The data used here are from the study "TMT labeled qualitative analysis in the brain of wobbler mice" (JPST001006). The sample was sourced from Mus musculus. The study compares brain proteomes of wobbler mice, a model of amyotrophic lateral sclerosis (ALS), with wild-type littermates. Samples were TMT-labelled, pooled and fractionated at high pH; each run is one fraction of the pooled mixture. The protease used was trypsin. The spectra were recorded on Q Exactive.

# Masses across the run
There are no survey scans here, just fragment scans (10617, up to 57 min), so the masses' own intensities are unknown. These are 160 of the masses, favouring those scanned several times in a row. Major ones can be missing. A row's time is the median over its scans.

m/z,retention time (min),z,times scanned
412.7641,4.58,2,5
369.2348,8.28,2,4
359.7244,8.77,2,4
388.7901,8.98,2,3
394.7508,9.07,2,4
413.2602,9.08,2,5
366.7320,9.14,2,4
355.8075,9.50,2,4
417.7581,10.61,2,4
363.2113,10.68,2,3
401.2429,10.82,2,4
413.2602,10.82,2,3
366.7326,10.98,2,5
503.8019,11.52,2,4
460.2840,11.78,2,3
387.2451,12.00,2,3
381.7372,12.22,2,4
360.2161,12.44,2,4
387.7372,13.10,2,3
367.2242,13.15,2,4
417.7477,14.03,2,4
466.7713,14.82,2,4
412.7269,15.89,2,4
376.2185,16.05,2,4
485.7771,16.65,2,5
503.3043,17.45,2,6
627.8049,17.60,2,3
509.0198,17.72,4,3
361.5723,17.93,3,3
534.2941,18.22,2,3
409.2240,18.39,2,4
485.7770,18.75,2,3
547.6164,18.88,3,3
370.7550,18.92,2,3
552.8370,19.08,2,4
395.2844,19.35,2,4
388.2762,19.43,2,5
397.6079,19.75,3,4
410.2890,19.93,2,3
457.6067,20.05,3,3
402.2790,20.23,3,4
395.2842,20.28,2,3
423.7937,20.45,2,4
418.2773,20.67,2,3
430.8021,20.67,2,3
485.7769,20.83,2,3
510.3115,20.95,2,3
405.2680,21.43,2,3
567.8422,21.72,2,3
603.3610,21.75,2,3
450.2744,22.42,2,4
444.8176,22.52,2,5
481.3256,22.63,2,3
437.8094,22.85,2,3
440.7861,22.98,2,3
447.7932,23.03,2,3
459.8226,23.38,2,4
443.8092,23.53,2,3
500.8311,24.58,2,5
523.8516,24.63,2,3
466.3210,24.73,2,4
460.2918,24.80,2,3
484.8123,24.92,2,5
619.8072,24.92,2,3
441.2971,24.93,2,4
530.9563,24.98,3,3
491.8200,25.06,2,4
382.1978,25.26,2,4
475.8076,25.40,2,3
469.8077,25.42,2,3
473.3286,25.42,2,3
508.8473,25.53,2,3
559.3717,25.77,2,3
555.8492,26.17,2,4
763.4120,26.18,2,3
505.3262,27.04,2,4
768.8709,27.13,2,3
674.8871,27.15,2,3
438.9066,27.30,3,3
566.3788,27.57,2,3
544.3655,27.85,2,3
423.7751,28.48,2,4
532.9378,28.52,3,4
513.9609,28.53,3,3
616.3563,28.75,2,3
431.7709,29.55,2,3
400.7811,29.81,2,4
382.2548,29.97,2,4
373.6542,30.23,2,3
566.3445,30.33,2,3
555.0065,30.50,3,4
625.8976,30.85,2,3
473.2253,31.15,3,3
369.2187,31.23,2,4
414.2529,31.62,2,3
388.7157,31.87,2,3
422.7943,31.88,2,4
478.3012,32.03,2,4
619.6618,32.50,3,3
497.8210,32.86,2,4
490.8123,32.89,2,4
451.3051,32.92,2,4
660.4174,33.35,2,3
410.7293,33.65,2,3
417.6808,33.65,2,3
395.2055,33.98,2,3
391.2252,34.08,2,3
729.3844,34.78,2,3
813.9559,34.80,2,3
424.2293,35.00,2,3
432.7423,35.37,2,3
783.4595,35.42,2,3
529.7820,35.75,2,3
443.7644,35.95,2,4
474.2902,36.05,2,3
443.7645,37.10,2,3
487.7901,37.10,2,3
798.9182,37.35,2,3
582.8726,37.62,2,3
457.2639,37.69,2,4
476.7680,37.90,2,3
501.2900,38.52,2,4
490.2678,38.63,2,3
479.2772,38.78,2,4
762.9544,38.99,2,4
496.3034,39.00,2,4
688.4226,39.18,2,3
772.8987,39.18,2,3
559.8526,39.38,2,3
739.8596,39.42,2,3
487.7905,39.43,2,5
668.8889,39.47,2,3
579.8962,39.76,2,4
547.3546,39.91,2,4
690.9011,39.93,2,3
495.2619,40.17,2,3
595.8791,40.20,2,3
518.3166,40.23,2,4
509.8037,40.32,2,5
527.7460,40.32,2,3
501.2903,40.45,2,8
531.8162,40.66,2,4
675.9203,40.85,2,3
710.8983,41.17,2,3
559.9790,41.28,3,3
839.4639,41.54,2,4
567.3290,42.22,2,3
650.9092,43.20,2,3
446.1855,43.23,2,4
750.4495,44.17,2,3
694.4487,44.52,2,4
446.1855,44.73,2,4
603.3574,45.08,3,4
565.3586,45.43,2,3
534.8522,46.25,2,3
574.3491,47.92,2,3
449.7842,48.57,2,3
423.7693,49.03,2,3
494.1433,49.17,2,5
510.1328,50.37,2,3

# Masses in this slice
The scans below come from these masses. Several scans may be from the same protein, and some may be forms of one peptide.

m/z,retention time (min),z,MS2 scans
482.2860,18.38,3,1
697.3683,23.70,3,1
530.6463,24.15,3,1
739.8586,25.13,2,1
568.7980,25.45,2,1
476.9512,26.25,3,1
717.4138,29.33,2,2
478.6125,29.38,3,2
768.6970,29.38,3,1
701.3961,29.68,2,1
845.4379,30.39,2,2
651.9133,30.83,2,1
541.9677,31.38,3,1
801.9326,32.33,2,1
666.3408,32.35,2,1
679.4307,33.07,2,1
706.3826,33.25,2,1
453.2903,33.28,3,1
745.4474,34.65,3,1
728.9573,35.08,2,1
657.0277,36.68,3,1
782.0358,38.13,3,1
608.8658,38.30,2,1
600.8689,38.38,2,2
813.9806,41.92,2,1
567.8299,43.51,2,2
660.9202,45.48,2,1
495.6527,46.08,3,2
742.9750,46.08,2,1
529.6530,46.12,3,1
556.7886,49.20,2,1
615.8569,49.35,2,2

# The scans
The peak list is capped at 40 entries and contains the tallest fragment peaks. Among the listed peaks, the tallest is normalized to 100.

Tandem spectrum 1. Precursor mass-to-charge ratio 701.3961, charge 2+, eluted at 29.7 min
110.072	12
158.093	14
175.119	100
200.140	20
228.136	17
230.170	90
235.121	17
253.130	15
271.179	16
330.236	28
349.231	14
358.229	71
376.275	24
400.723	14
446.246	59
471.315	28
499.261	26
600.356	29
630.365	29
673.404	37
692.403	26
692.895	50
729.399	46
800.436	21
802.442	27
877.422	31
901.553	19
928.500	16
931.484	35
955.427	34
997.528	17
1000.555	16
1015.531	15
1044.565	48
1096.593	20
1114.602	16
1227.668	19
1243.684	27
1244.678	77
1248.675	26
Identified fragments:
- y1, 175.12
- y6, 673.40
- y7, 802.44
- y8, 931.48
- y9, 1044.57
- b1, 358.23
- b2, 471.32
- b3, 600.36
- b4, 729.40
- b5, 800.44
- b6, 928.50
- b7, 1015.53
- b8, 1114.60
- b9, 1227.67
- y1-17, 158.09
- y2-17, 271.18
- b7-18, 997.53
- b8-18, 1096.59
- a1, 330.24
- p-18^2+, 692.40
- p-17^2+, 692.90
- tag ion, 230.17
Candidate: (tmt)-QIEEAQSVLR
Posterior probability: 0.99
Next best: none

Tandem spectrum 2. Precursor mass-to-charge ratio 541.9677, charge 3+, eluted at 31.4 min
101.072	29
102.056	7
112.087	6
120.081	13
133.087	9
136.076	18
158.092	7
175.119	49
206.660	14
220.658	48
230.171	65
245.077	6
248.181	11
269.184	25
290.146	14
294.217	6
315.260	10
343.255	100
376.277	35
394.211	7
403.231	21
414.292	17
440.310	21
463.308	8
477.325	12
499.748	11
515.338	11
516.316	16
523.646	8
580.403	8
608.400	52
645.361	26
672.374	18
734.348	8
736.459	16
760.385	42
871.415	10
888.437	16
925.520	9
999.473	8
Identified fragments:
- y1, 175.12
- y2, 290.15
- y3, 403.23
- y4, 516.32
- y5, 645.36
- y6, 760.39
- y7, 888.44
- b1, 343.26
- b2, 440.31
- b4, 608.40
- b5, 736.46
- y1-17, 158.09
- y7-17, 871.42
- y8-17, 999.47
- y8-18^2+, 499.75
- a1, 315.26
- a4, 580.40
- internal DE, 245.08
- internal PPAQ, 394.21
- immonium Q, 101.07
- immonium E, 102.06
- immonium R-17, 112.09
- tag ion, 230.17
Candidate: (tmt)-LPPAQQDEIIDR
Posterior probability: 0.99
Next best: none

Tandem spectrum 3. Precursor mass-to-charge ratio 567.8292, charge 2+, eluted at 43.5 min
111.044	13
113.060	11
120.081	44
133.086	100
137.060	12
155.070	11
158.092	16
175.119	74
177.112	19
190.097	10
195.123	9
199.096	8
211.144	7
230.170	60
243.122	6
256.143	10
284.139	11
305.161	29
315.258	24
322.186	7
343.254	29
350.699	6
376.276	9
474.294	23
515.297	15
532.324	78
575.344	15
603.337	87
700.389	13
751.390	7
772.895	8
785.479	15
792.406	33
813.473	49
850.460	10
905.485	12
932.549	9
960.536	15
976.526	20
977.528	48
Identified fragments:
- y1, 175.12
- y2, 322.19
- y4, 532.32
- y6, 792.41
- b1, 343.25
- b2, 474.29
- b3, 603.34
- b4, 700.39
- b5, 813.47
- b6, 960.54
- y1-17, 158.09
- y2-17, 305.16
- y4-17, 515.30
- a1, 315.26
- a3, 575.34
- a5, 785.48
- a6, 932.55
- internal PL, 211.14
- immonium F, 120.08
- tag ion, 230.17
Candidate: (tmt)-IMEPLFR
Posterior probability: 0.99
Next best: none

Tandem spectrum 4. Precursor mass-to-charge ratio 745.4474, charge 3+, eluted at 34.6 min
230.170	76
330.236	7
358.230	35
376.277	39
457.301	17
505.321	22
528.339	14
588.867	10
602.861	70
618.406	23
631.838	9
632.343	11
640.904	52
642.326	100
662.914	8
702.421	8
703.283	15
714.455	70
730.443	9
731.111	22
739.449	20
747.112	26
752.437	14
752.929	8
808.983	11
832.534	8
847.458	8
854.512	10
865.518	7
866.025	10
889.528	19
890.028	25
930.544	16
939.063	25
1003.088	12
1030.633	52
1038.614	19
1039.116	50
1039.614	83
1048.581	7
Identified fragments:
- y1, 376.28
- y2, 505.32
- y3, 618.41
- y5, 832.53
- y7, 1030.63
- y12^2+, 889.53
- y13^2+, 939.06
- b1, 358.23
- b2, 457.30
- b3, 528.34
- b6, 847.46
- b7^2+, 602.86
- b10^2+, 752.44
- b11^2+, 808.98
- b12^2+, 865.52
- y4-17, 714.46
- y13-17^2+, 930.54
- a1, 330.24
- p-18^3+, 739.45
- tag ion, 230.17
- b12^2+ iso1, 866.03
- y12^2+ iso1, 890.03
Candidate: (tmt)-QVASMTK(tmt)PTTIIEK(tmt)
Posterior probability: 0.99
Next best: none

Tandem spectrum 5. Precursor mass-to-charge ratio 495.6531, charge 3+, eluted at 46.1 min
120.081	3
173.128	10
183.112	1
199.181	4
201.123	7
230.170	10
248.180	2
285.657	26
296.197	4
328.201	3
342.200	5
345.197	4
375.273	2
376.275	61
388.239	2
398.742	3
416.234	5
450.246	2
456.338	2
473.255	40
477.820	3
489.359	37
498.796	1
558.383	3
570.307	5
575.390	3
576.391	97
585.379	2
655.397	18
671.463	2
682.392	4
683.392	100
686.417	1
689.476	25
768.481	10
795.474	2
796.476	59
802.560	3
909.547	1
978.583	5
Identified fragments:
- y1, 376.28
- y2, 489.36
- y3, 576.39
- y4, 689.48
- y5, 802.56
- b1, 345.20
- b2, 416.23
- b3, 473.26
- b4, 570.31
- b5, 683.39
- b6, 796.48
- y3-18, 558.38
- y4-18, 671.46
- b8-18, 978.58
- a2, 388.24
- a5, 655.40
- a6, 768.48
- internal IS-28, 173.13
- internal IS-18, 183.11
- internal IS, 201.12
- tag ion, 230.17
Candidate: (tmt)-DAGPLLISLK(tmt)
Posterior probability: 0.99
Next best: none

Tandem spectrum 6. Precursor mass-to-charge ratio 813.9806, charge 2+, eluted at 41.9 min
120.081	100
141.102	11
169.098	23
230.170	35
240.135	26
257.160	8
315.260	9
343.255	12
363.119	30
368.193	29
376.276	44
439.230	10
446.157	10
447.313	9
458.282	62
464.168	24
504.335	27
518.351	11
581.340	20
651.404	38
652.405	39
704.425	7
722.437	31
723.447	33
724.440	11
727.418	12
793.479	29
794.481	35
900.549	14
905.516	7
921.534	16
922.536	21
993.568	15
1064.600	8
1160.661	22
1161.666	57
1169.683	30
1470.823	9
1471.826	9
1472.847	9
Identified fragments:
- y1, 376.28
- y2, 447.31
- y3, 518.35
- y4, 704.43
- y6, 900.55
- y9, 1169.68
- b1, 343.26
- b2, 458.28
- b5, 727.42
- a1, 315.26
- tag ion, 230.17
Candidate: (tmt)-LDPTAPVWAAK(tmt)
Posterior probability: 0.99
Next best: none

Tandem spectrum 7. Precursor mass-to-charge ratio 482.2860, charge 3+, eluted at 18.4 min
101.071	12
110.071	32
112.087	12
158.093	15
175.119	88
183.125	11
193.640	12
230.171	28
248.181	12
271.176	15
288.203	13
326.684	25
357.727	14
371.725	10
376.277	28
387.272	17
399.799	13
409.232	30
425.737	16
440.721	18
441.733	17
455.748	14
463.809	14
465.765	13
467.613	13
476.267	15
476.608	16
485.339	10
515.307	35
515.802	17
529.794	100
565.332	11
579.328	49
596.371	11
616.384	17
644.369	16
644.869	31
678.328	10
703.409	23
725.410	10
Identified fragments:
- y1, 175.12
- y2, 288.20
- y3, 387.27
- y5, 616.38
- y6, 703.41
- b1^2+, 193.64
- b2, 485.34
- b4^2+, 371.73
- b6^2+, 465.77
- b7^2+, 529.79
- b8^2+, 579.33
- y1-17, 158.09
- y2-17, 271.18
- b3-17, 596.37
- b4-17, 725.41
- p-17^3+, 476.61
- immonium Q, 101.07
- immonium R-17, 112.09
- tag ion, 230.17
Candidate: (tmt)-RVQESTQVLR
Posterior probability: 0.99
Next best: none

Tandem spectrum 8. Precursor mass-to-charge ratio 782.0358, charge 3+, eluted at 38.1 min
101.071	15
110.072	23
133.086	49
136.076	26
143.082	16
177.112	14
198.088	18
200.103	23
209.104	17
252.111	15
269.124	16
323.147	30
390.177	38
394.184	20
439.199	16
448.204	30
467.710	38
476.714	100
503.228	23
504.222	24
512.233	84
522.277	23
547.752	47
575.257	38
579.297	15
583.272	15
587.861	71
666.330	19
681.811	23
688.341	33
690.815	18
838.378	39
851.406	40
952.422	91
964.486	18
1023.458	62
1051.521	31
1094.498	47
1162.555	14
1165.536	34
Identified fragments:
- y3, 390.18
- y4, 504.22
- y5, 575.26
- y6, 688.34
- y7, 851.41
- y8, 964.49
- y9, 1051.52
- b2, 522.28
- b3, 579.30
- b4, 666.33
- b6, 838.38
- b8, 952.42
- b9, 1023.46
- b10, 1094.50
- b11, 1165.54
- y10-17, 1162.56
- internal AA, 143.08
- internal AQ, 200.10
- internal HA, 209.10
- internal NH, 252.11
- internal ANH, 323.15
- internal ANHA, 394.18
- immonium Q, 101.07
- immonium H, 110.07
- immonium Y, 136.08
Candidate: (tmt)-YEGSGDGGAAAQSLYIANHAY
Posterior probability: 0.99
Next best: none

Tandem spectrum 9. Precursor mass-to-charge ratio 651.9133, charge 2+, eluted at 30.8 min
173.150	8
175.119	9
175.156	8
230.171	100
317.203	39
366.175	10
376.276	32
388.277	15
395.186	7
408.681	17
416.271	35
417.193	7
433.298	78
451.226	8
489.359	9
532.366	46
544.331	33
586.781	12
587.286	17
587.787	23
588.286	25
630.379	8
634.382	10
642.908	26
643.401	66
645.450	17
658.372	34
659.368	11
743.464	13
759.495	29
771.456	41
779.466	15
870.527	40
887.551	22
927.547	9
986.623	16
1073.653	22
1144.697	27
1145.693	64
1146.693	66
Identified fragments:
- y1, 376.28
- y2, 433.30
- y3, 532.37
- y4, 645.45
- y5, 759.50
- y6, 887.55
- y7, 986.62
- b1, 317.20
- b2, 416.27
- b3, 544.33
- b4, 658.37
- b5, 771.46
- b6, 870.53
- b7, 927.55
- a2, 388.28
- a4, 630.38
- a5, 743.46
- p-18^2+, 642.91
- p-17^2+, 643.40
- tag ion, 230.17
Candidate: (tmt)-SVQNLVGK(tmt)
Posterior probability: 0.99
Next best: none

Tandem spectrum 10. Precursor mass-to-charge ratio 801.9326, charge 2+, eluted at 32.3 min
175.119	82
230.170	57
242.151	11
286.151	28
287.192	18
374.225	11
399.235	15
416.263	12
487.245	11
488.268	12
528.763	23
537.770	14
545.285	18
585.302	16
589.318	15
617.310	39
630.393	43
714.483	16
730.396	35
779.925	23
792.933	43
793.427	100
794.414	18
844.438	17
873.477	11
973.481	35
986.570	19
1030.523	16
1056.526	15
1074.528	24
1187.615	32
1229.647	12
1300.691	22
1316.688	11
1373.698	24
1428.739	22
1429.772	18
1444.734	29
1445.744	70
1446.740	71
Identified fragments:
- y1, 175.12
- y3, 416.26
- y5, 630.39
- y7, 873.48
- y8, 986.57
- y10, 1229.65
- y11, 1316.69
- b1, 287.19
- b2, 374.23
- b3, 488.27
- b4, 617.31
- b5, 730.40
- b6, 844.44
- b7, 973.48
- b8, 1074.53
- b9, 1187.62
- b10, 1300.69
- b11, 1428.74
- y2-17, 286.15
- y3-17, 399.24
- b8-18, 1056.53
- a4, 589.32
- p-18^2+, 792.93
- p-17^2+, 793.43
- internal LQ, 242.15
- tag ion, 230.17
Candidate: (tmt)-GSNELNETLLQR
Posterior probability: 0.99
Next best: none

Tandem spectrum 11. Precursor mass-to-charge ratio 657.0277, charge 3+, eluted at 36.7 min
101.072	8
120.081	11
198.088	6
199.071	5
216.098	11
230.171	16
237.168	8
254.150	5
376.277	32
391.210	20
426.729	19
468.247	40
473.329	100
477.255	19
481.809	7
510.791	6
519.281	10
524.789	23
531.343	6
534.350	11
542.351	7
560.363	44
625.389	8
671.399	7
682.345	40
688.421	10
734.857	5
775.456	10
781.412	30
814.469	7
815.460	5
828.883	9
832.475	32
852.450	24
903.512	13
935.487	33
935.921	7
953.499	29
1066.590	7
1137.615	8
Identified fragments:
- y1, 376.28
- y2, 473.33
- y2^2+, 237.17
- y3, 560.36
- y4, 688.42
- y5, 775.46
- y6, 832.48
- y7, 903.51
- b3, 519.28
- b4, 682.35
- b5, 781.41
- b6, 852.45
- b7, 953.50
- b8, 1066.59
- b9, 1137.62
- y3-18, 542.35
- y4-17, 671.40
- y6-18, 814.47
- b7-18, 935.49
- internal SQ-18, 198.09
- internal SQ, 216.10
- immonium Q, 101.07
- tag ion, 230.17
Candidate: (tmt)-TGMYVATLAGSQSPK(tmt)
Posterior probability: 0.99
Next best: none

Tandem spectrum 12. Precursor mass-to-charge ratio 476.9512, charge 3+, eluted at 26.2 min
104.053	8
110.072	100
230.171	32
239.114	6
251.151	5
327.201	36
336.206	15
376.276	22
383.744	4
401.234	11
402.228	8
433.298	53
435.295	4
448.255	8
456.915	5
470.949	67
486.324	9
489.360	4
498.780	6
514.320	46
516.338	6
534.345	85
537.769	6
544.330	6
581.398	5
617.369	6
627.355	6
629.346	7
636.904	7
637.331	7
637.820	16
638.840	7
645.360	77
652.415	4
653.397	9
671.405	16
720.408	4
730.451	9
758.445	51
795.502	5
Identified fragments:
- y1, 376.28
- y2, 433.30
- y3, 534.35
- y4, 671.41
- y4^2+, 336.21
- b2, 401.23
- b3, 514.32
- b4, 645.36
- b5, 758.45
- b6^2+, 448.26
- b7^2+, 498.78
- y3-18, 516.34
- y4-18, 653.40
- y4-18^2+, 327.20
- y5-18^2+, 383.74
- b4-18, 627.36
- a3, 486.32
- a4, 617.37
- a5, 730.45
- p-18^3+, 470.95
- internal HT, 239.11
- internal LH, 251.15
- immonium M, 104.05
- immonium H, 110.07
- tag ion, 230.17
Candidate: (tmt)-NGLMLHTGK(tmt)
Posterior probability: 0.99
Next best: none

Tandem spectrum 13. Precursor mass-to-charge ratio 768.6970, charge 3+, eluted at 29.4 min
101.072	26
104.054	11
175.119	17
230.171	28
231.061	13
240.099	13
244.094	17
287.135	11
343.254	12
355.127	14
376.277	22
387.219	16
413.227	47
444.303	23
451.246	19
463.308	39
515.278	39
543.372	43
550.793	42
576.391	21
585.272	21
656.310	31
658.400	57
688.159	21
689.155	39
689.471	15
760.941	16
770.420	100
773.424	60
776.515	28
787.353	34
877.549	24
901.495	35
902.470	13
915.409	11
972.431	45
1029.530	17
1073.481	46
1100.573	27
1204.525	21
Identified fragments:
- y1, 175.12
- y3, 413.23
- y5, 585.27
- y6, 656.31
- y7, 787.35
- y8, 915.41
- y9, 972.43
- y10, 1073.48
- y11, 1204.53
- b1, 343.25
- b2, 444.30
- b3, 543.37
- b4, 658.40
- b5, 773.42
- b6, 901.50
- b7, 1029.53
- b8, 1100.57
- internal DD, 231.06
- internal DQ, 244.09
- internal TGQ, 287.14
- immonium Q, 101.07
- immonium M, 104.05
- tag ion, 230.17
Candidate: (tmt)-LTVDDQQAMTGQMAGDHTR
Posterior probability: 0.99
Next best: none

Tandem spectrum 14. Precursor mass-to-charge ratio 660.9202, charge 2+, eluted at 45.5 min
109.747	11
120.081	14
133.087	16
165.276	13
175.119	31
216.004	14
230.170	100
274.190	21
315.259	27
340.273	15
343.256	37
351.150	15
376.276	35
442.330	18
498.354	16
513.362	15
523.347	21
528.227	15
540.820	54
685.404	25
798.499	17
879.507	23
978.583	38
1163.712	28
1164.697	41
Identified fragments:
- y1, 376.28
- y2, 523.35
- y5, 879.51
- y6, 978.58
- b1, 343.26
- b2, 442.33
- b4, 685.40
- b5, 798.50
- a1, 315.26
- immonium F, 120.08
- tag ion, 230.17
Candidate: (tmt)-IVNELFK(tmt)
Posterior probability: 0.80
Next best: none

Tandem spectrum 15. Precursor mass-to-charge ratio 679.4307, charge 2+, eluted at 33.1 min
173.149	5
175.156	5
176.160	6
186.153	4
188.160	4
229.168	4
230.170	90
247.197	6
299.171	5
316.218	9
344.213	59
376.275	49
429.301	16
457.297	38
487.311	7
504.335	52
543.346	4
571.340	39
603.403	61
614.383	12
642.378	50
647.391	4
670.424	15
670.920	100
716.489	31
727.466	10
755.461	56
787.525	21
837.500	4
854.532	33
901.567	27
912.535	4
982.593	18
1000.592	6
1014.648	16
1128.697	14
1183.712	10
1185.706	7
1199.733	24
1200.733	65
Identified fragments:
- y1, 376.28
- y2, 504.34
- y3, 603.40
- y4, 716.49
- y5, 787.53
- y6, 901.57
- y7, 1014.65
- b1, 344.21
- b2, 457.30
- b3, 571.34
- b4, 642.38
- b5, 755.46
- b6, 854.53
- b7, 982.59
- y2-17, 487.31
- b6-17, 837.50
- a1, 316.22
- a2, 429.30
- a3, 543.35
- a4, 614.38
- a5, 727.47
- p-18^2+, 670.42
- p-17^2+, 670.92
- internal LNA, 299.17
- tag ion, 230.17
Candidate: (tmt)-NLNAIVQK(tmt)
Posterior probability: 0.99
Next best: none

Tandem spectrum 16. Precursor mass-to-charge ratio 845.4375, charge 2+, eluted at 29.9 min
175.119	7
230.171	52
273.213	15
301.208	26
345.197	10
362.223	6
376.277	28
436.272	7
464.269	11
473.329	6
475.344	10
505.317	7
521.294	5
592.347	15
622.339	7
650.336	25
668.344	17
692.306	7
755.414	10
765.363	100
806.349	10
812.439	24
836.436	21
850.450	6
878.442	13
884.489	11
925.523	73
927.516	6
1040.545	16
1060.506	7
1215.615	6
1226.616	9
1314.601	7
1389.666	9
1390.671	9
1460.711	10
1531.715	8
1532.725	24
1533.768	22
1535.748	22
Identified fragments:
- y1, 376.28
- y2, 505.32
- y3, 592.35
- y4, 755.41
- y5, 812.44
- y6, 925.52
- y7, 1040.55
- y9, 1226.62
- y10, 1389.67
- b1, 301.21
- b2, 464.27
- b3, 521.29
- b4, 650.34
- b5, 765.36
- b6, 878.44
- b10, 1314.60
- a1, 273.21
- a2, 436.27
- a4, 622.34
- a6, 850.45
- p-18^2+, 836.44
- tag ion, 230.17
- y10 iso1, 1390.67
Candidate: (tmt)-AYGEN(deam)IGYSEK(tmt)
Posterior probability: 0.99
Next best: none

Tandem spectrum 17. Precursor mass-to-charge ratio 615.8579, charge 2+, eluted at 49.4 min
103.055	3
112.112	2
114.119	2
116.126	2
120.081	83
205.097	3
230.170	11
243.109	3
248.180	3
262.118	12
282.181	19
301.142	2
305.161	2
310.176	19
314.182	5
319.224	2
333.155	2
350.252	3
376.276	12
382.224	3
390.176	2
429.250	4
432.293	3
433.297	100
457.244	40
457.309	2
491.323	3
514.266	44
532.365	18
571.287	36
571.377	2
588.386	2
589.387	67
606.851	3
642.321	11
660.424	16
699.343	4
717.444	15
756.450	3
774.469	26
Identified fragments:
- y1, 376.28
- y2, 433.30
- y3, 532.37
- y4, 589.39
- y5, 660.42
- b3, 571.29
- b5, 699.34
- y4-18, 571.38
- p-18^2+, 606.85
- tag ion, 230.17
Candidate: (tmt)-EDPAGVGK(tmt)
Posterior probability: 0.65
Next best: none

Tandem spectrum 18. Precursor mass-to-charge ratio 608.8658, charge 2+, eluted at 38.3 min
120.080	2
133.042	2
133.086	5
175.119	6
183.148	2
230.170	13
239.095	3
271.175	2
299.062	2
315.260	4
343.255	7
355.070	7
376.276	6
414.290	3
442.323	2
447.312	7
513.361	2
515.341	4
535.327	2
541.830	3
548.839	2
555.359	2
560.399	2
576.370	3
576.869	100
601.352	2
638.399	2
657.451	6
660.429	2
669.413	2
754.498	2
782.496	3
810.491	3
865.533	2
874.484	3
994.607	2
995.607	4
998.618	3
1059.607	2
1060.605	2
Identified fragments:
- y1, 175.12
- y8, 874.48
- b1, 343.26
- b2, 414.29
- b3, 515.34
- b5, 669.41
- b6, 782.50
- y2-17, 271.18
- y6-64, 638.40
- b7-64, 865.53
- a1, 315.26
- a6, 754.50
- p-64^2+, 576.87
- tag ion, 230.17
Candidate: (tmt)-LATPGLM(ox)IR
Posterior probability: 0.85
Next best: none

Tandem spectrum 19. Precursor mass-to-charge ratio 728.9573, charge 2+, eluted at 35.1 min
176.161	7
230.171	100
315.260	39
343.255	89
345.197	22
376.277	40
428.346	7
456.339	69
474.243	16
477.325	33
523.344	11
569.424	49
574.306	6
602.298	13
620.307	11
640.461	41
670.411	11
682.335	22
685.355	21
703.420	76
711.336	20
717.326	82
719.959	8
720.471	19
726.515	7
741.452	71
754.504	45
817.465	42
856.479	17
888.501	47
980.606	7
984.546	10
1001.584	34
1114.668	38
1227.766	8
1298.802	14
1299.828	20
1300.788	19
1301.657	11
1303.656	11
Identified fragments:
- y1, 376.28
- y2, 477.33
- y4, 703.42
- y5, 817.47
- y6, 888.50
- y7, 1001.58
- y8, 1114.67
- b1, 343.26
- b2, 456.34
- b3, 569.42
- b4, 640.46
- b5, 754.50
- b7, 980.61
- a1, 315.26
- a2, 428.35
- p-18^2+, 719.96
- tag ion, 230.17
Candidate: (tmt)-IIIANPETK(tmt)
Posterior probability: 0.99
Next best: none

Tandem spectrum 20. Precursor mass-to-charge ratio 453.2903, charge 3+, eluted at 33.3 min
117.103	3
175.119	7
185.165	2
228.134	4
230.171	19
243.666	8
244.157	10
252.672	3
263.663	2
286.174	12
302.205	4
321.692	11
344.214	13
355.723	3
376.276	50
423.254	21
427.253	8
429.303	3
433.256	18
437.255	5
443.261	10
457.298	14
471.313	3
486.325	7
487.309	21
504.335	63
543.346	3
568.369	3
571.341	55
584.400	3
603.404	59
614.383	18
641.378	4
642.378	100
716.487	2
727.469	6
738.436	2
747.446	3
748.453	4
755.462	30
The same neutral mass as scan 15, in a different charge state and at about the same time. The peaks in common include scan 15's b2, b3, b4, b5, y1, y2, y3 and y4.
Identified fragments:
- y1, 376.28
- y2, 504.34
- y2^2+, 252.67
- y3, 603.40
- y3^2+, 302.21
- y4, 716.49
- b1, 344.21
- b2, 457.30
- b3, 571.34
- b4, 642.38
- b5, 755.46
- y2-18, 486.33
- y2-17, 487.31
- y2-17^2+, 244.16
- b5-17, 738.44
- a2, 429.30
- a3, 543.35
- a4, 614.38
- a5, 727.47
- internal LN, 228.13
- tag ion, 230.17
Candidate: (tmt)-NLNAIVQK(tmt)
Posterior probability: 0.99
Next best: none

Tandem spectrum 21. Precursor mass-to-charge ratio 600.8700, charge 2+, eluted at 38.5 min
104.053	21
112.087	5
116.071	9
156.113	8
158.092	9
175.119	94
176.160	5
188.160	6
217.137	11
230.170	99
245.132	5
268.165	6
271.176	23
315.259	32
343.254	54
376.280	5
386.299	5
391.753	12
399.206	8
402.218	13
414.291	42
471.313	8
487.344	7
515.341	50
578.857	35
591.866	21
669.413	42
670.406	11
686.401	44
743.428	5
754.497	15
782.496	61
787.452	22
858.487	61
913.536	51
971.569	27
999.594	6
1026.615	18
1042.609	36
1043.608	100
Relative to scan 18, the neutral mass is about 15.99 Da lighter. Shared peaks include scan 18's b1, b2, b3, b5, b6 and y1. Moved by the same mass: that scan's y8 to 858.49.
Identified fragments:
- y1, 175.12
- y6, 686.40
- y7, 787.45
- y8, 858.49
- b1, 343.25
- b2, 414.29
- b3, 515.34
- b5, 669.41
- b6, 782.50
- b7, 913.54
- b8, 1026.62
- y1-17, 158.09
- y2-17, 271.18
- y3-17, 402.22
- a1, 315.26
- a2, 386.30
- a3, 487.34
- a6, 754.50
- p-18^2+, 591.87
- internal LM-28, 217.14
- internal LM, 245.13
- internal PGL, 268.17
- internal PGLM, 399.21
- immonium M, 104.05
- immonium R-17, 112.09
- tag ion, 230.17
Candidate: (tmt)-LATPGLMIR
Posterior probability: 0.99
Next best: none

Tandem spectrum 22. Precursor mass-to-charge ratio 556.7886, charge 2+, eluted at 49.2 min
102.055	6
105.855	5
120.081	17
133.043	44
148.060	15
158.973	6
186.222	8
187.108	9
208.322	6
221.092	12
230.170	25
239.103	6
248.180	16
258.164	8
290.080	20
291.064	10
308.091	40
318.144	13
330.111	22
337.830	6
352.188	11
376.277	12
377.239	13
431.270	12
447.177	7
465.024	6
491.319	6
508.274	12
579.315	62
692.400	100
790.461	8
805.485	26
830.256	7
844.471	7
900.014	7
Identified fragments:
- y1, 148.06
- y2, 308.09
- b1, 377.24
- b2, 508.27
- b3, 579.32
- b4, 692.40
- b5, 805.49
- y2-18, 290.08
- immonium E, 102.06
- immonium F, 120.08
- immonium C(cam), 133.04
- tag ion, 230.17
Candidate: (tmt)-FMALIC(cam)E
Posterior probability: 0.99
Next best: none

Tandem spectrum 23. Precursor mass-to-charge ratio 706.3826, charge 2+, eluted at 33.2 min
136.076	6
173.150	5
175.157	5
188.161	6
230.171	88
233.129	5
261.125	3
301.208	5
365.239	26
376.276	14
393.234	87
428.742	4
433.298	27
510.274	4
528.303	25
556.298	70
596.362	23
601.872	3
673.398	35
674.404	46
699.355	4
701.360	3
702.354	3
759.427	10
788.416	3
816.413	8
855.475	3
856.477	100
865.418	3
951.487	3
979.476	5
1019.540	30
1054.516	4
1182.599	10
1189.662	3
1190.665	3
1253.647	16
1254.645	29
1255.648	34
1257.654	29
Identified fragments:
- y1, 376.28
- y2, 433.30
- y3, 596.36
- y4, 759.43
- y5, 856.48
- y5^2+, 428.74
- y6, 1019.54
- y6^2+, 510.27
- b1, 393.23
- b2, 556.30
- b4, 816.41
- b5, 979.48
- a1, 365.24
- a2, 528.30
- a4, 788.42
- a5, 951.49
- internal YP-28, 233.13
- internal YP, 261.13
- immonium Y, 136.08
- tag ion, 230.17
Candidate: (tmt)-YYPYYGK(tmt)
Posterior probability: 0.99
Next best: none

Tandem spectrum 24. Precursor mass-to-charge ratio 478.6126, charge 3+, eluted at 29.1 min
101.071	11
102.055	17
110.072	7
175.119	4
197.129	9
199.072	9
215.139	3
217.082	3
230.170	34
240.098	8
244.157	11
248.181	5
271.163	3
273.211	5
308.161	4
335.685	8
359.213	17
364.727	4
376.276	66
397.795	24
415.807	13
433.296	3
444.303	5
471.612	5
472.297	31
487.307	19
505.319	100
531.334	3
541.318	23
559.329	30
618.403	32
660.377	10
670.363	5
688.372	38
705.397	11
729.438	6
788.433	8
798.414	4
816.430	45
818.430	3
Identified fragments:
- y1, 376.28
- y2, 505.32
- y3, 618.40
- b1, 359.21
- b2, 472.30
- b3, 559.33
- b4, 688.37
- b5, 816.43
- y2-18, 487.31
- y2-18^2+, 244.16
- y4-17, 729.44
- y4-18^2+, 364.73
- b3-18, 541.32
- b4-18, 670.36
- b5-18, 798.41
- a2, 444.30
- a3, 531.33
- a4, 660.38
- a5, 788.43
- internal SE-18, 199.07
- internal SE, 217.08
- immonium Q, 101.07
- immonium E, 102.06
- tag ion, 230.17
Candidate: (tmt)-ELSEQIEK(tmt)
Posterior probability: 0.99
Next best: none

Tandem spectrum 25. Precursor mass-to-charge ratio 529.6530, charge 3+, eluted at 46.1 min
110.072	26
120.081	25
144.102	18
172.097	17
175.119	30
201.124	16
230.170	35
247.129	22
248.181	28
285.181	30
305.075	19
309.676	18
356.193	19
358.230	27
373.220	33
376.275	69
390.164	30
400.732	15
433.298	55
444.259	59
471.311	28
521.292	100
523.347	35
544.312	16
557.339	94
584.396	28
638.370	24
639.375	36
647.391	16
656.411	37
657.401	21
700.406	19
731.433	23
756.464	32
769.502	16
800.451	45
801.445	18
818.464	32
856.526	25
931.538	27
Identified fragments:
- y1, 175.12
- y3, 373.22
- y4, 444.26
- y5, 557.34
- y6, 656.41
- y7, 769.50
- y8, 856.53
- b1, 358.23
- b2, 521.29
- b4, 731.43
- b5, 818.46
- b6, 931.54
- y3-17, 356.19
- y6-17, 639.38
- b5-18, 800.45
- b5-17, 801.45
- internal IS, 201.12
- tag ion, 230.17
Candidate: (tmt)-QYPISLVLAPTR
Posterior probability: 0.99
Next best: none

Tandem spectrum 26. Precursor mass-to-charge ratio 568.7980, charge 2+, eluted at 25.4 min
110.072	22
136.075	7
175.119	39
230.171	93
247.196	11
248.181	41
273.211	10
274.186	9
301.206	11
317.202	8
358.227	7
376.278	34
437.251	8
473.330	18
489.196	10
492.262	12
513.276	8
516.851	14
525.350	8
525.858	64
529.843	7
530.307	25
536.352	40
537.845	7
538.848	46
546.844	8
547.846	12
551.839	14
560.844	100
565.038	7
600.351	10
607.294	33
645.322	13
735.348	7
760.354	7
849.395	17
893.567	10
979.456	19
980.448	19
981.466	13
Identified fragments:
- y1, 175.12
- y4, 530.31
- y5, 645.32
- y6, 760.35
- b2, 492.26
- b3, 607.29
- b4, 735.35
- b5, 849.40
- y4-17, 513.28
- tag ion, 230.17
Candidate: (tmt)-FDDQNLR
Posterior probability: 0.99
Next best: none

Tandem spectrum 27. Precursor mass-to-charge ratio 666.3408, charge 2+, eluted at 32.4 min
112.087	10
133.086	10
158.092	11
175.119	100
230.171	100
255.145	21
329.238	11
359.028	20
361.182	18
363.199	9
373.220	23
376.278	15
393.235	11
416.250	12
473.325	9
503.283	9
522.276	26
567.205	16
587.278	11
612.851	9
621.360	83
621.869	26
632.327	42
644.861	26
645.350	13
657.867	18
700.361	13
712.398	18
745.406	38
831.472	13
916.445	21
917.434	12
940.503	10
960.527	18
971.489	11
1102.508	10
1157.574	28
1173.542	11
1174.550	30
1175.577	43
Identified fragments:
- y1, 175.12
- y3, 361.18
- y5, 587.28
- y6, 700.36
- y8, 916.45
- b1, 416.25
- b2, 503.28
- b3, 632.33
- b4, 745.41
- b6, 971.49
- b8, 1157.57
- y1-17, 158.09
- immonium R-17, 112.09
- tag ion, 230.17
Candidate: (tmt)-WSEIPEADR
Posterior probability: 0.99
Next best: none

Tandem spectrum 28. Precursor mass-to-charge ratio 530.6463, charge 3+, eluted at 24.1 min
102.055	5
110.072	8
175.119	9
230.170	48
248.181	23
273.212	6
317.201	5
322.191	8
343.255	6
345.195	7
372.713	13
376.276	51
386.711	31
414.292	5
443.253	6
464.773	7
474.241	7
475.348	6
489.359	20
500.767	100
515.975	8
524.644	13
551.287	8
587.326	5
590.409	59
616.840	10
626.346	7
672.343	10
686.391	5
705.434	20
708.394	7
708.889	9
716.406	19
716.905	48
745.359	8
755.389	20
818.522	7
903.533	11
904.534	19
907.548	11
Identified fragments:
- y1, 376.28
- y2, 489.36
- y3, 590.41
- y4, 705.43
- y5, 818.52
- b3^2+, 322.19
- b4^2+, 386.71
- b5^2+, 443.25
- b6^2+, 500.77
- b7^2+, 551.29
- b3-17, 626.35
- b4-17, 755.39
- p-18^3+, 524.64
- immonium E, 102.06
- tag ion, 230.17
Candidate: (tmt)-QREEIDTLK(tmt)
Posterior probability: 0.98
Next best: none

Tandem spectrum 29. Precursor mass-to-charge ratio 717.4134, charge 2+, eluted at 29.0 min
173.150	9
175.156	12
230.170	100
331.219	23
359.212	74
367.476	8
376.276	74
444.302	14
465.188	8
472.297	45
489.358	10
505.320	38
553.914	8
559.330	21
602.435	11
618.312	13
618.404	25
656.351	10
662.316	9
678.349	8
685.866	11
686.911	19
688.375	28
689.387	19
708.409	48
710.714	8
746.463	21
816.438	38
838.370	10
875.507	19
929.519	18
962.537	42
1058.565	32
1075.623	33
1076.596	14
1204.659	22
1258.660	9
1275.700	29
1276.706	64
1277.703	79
The same neutral mass as scan 24, at another charge and at about the same time. Recurring here: that scan's b1, b2, b3, b4, b5, y1, y2 and y3.
Identified fragments:
- y1, 376.28
- y2, 505.32
- y3, 618.40
- y4, 746.46
- y5, 875.51
- y6, 962.54
- y7, 1075.62
- b1, 359.21
- b2, 472.30
- b3, 559.33
- b4, 688.38
- b5, 816.44
- b6, 929.52
- b7, 1058.57
- a1, 331.22
- a2, 444.30
- p-18^2+, 708.41
- tag ion, 230.17
Candidate: (tmt)-ELSEQIEK(tmt)
Posterior probability: 0.99
Next best: none

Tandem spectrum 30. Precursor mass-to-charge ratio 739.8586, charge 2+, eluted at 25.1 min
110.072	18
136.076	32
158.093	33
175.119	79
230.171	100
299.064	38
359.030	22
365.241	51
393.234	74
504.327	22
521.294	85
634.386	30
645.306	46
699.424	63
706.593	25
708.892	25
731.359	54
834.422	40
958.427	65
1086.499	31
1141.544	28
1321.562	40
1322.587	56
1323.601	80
Identified fragments:
- y1, 175.12
- y5, 645.31
- y8, 958.43
- y9, 1086.50
- b1, 393.23
- b2, 521.29
- b5, 834.42
- b8, 1141.54
- y1-17, 158.09
- a1, 365.24
- immonium Y, 136.08
- tag ion, 230.17
Candidate: (tmt)-YQPSEYGSYR
Posterior probability: 0.99
Next best: none

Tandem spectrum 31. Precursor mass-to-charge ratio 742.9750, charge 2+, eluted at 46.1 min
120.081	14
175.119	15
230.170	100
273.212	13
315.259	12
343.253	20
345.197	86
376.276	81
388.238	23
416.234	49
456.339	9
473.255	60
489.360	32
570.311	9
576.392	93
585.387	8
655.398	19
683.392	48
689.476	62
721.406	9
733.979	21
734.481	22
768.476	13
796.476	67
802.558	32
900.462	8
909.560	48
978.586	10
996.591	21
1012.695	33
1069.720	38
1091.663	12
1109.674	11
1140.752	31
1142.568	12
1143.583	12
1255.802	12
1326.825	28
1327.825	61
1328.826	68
Same neutral mass as scan 5, at another charge and at about the same time. Shared peaks include scan 5's b4, b5, b6, y1, y2, y3, y4 and y5.
Identified fragments:
- y1, 376.28
- y2, 489.36
- y3, 576.39
- y4, 689.48
- y5, 802.56
- y7, 1012.70
- y8, 1069.72
- y9, 1140.75
- b1, 345.20
- b2, 416.23
- b3, 473.26
- b4, 570.31
- b5, 683.39
- b6, 796.48
- b7, 909.56
- b8, 996.59
- b9, 1109.67
- b8-18, 978.59
- b9-18, 1091.66
- a2, 388.24
- a5, 655.40
- a6, 768.48
- tag ion, 230.17
Candidate: (tmt)-DAGPLLISLK(tmt)
Posterior probability: 0.99
Next best: none

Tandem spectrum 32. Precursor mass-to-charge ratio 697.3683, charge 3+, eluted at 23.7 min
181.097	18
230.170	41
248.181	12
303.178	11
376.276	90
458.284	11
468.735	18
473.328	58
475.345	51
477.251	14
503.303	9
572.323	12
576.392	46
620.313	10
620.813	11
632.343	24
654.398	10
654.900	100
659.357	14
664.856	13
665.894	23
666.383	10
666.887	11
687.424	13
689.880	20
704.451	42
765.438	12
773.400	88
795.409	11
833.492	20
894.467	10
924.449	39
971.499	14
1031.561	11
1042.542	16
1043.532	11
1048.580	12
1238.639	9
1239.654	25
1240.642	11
Identified fragments:
- y1, 376.28
- y2, 475.35
- y3, 576.39
- y4, 704.45
- y5, 833.49
- y7, 1048.58
- b2, 458.28
- b3, 572.32
- b4, 659.36
- b5, 773.40
- b7, 971.50
- b8, 1042.54
- y4-17, 687.42
- y7-17, 1031.56
- tag ion, 230.17
Candidate: (tmt)-VENSNPTANTEQTVK(tmt)
Posterior probability: 0.90
Next best: none

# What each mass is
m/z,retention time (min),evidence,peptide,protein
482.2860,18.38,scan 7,(tmt)-RVQESTQVLR,Fmnl2 (or a close relative)
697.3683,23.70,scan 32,(tmt)-VENSNPTANTEQTVK(tmt),Lrrc7
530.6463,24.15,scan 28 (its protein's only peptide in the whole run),(tmt)-QREEIDTLK(tmt),Ppp1r21 (rests on one peptide)
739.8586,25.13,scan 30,(tmt)-YQPSEYGSYR,Slc6a7
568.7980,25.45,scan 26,(tmt)-FDDQNLR,Fmnl2
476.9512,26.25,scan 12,(tmt)-NGLMLHTGK(tmt),Nrxn1 (or a close relative)
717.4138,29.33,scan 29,(tmt)-ELSEQIEK(tmt),Ezr
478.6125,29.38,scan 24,(tmt)-ELSEQIEK(tmt),Ezr
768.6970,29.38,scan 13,(tmt)-LTVDDQQAMTGQMAGDHTR,Nrxn1
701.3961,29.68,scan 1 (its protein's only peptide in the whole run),(tmt)-QIEEAQSVLR,Slc22a17 (rests on one peptide)
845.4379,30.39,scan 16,(tmt)-AYGEN(deam)IGYSEK(tmt),Atp1b1
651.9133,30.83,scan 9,(tmt)-SVQNLVGK(tmt),Lrrc7
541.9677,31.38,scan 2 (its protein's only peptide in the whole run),(tmt)-LPPAQQDEIIDR,Uncharacterized protein C1orf198 homolog (Q8C3W1) (rests on one peptide)
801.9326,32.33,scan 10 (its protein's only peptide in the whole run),(tmt)-GSNELNETLLQR,Ddc (rests on one peptide)
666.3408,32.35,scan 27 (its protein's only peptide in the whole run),(tmt)-WSEIPEADR,Sdk2 (rests on one peptide)
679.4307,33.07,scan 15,(tmt)-NLNAIVQK(tmt),Coro1a
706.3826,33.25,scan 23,(tmt)-YYPYYGK(tmt),Atp1b1 (or a close relative)
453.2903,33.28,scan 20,(tmt)-NLNAIVQK(tmt),Coro1a
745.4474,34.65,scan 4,(tmt)-QVASMTK(tmt)PTTIIEK(tmt),Fabp3
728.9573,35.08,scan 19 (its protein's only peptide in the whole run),(tmt)-IIIANPETK(tmt),Dip2c (rests on one peptide)
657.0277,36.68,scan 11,(tmt)-TGMYVATLAGSQSPK(tmt),Slc6a7
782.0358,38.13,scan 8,(tmt)-YEGSGDGGAAAQSLYIANHAY,Aldoc
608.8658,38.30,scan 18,(tmt)-LATPGLM(ox)IR,Atp1b2
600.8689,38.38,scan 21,(tmt)-LATPGLMIR,Atp1b2
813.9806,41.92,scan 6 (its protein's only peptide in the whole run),(tmt)-LDPTAPVWAAK(tmt),Shank3 (rests on one peptide)
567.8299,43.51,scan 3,(tmt)-IMEPLFR,Ppp2r5c
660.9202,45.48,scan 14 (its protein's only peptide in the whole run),(tmt)-IVNELFK(tmt) (uncertain),"Ubxn2b, if the peptide is right (rests on one peptide)"
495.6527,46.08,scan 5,(tmt)-DAGPLLISLK(tmt),Coro1a
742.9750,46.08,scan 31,(tmt)-DAGPLLISLK(tmt),Coro1a
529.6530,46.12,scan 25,(tmt)-QYPISLVLAPTR,Ddx3x (or a close relative)
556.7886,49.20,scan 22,(tmt)-FMALIC(cam)E,Coro1a
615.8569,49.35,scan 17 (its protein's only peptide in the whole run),(tmt)-EDPAGVGK(tmt) (uncertain),"C1galt1c1, if the peptide is right (rests on one peptide)"

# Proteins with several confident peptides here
- Scans 5, 15, 20, 22 and 31: 3 peptides of Coronin-1A (Coro1a, O89053). These scans cover residues 46-52, 384-393 and 439-446 of its 461 residues.
- Scans 7 and 26: 2 peptides of Isoform 3 of Formin-like protein 2 (Fmnl2, A2APV2-3). These scans cover residues 99-108 and 1076-1082 of its 1091 residues. 1 of the peptides could also come from a close relative.
- Scans 9 and 32: 2 peptides of Leucine-rich repeat-containing protein 7 (Lrrc7, Q80TE7). These scans cover residues 582-589 and 596-610 of its 1490 residues.
- Scans 11 and 30: 2 peptides of Sodium-dependent proline transporter (Slc6a7, Q6PGE7). These scans cover residues 521-530 and 588-602 of its 637 residues.
- Scans 12 and 13: 2 peptides of Neurexin-1 (Nrxn1, Q9CS84). These scans cover residues 318-326 and 830-848 of its 1514 residues. 1 of the peptides could also come from a close relative.
- Scans 16 and 23: 2 peptides of Sodium/potassium-transporting ATPase subunit beta-1 (Atp1b1, P14094). These scans cover residues 243-249 and 279-289 of its 304 residues. 1 of the peptides could also come from a close relative.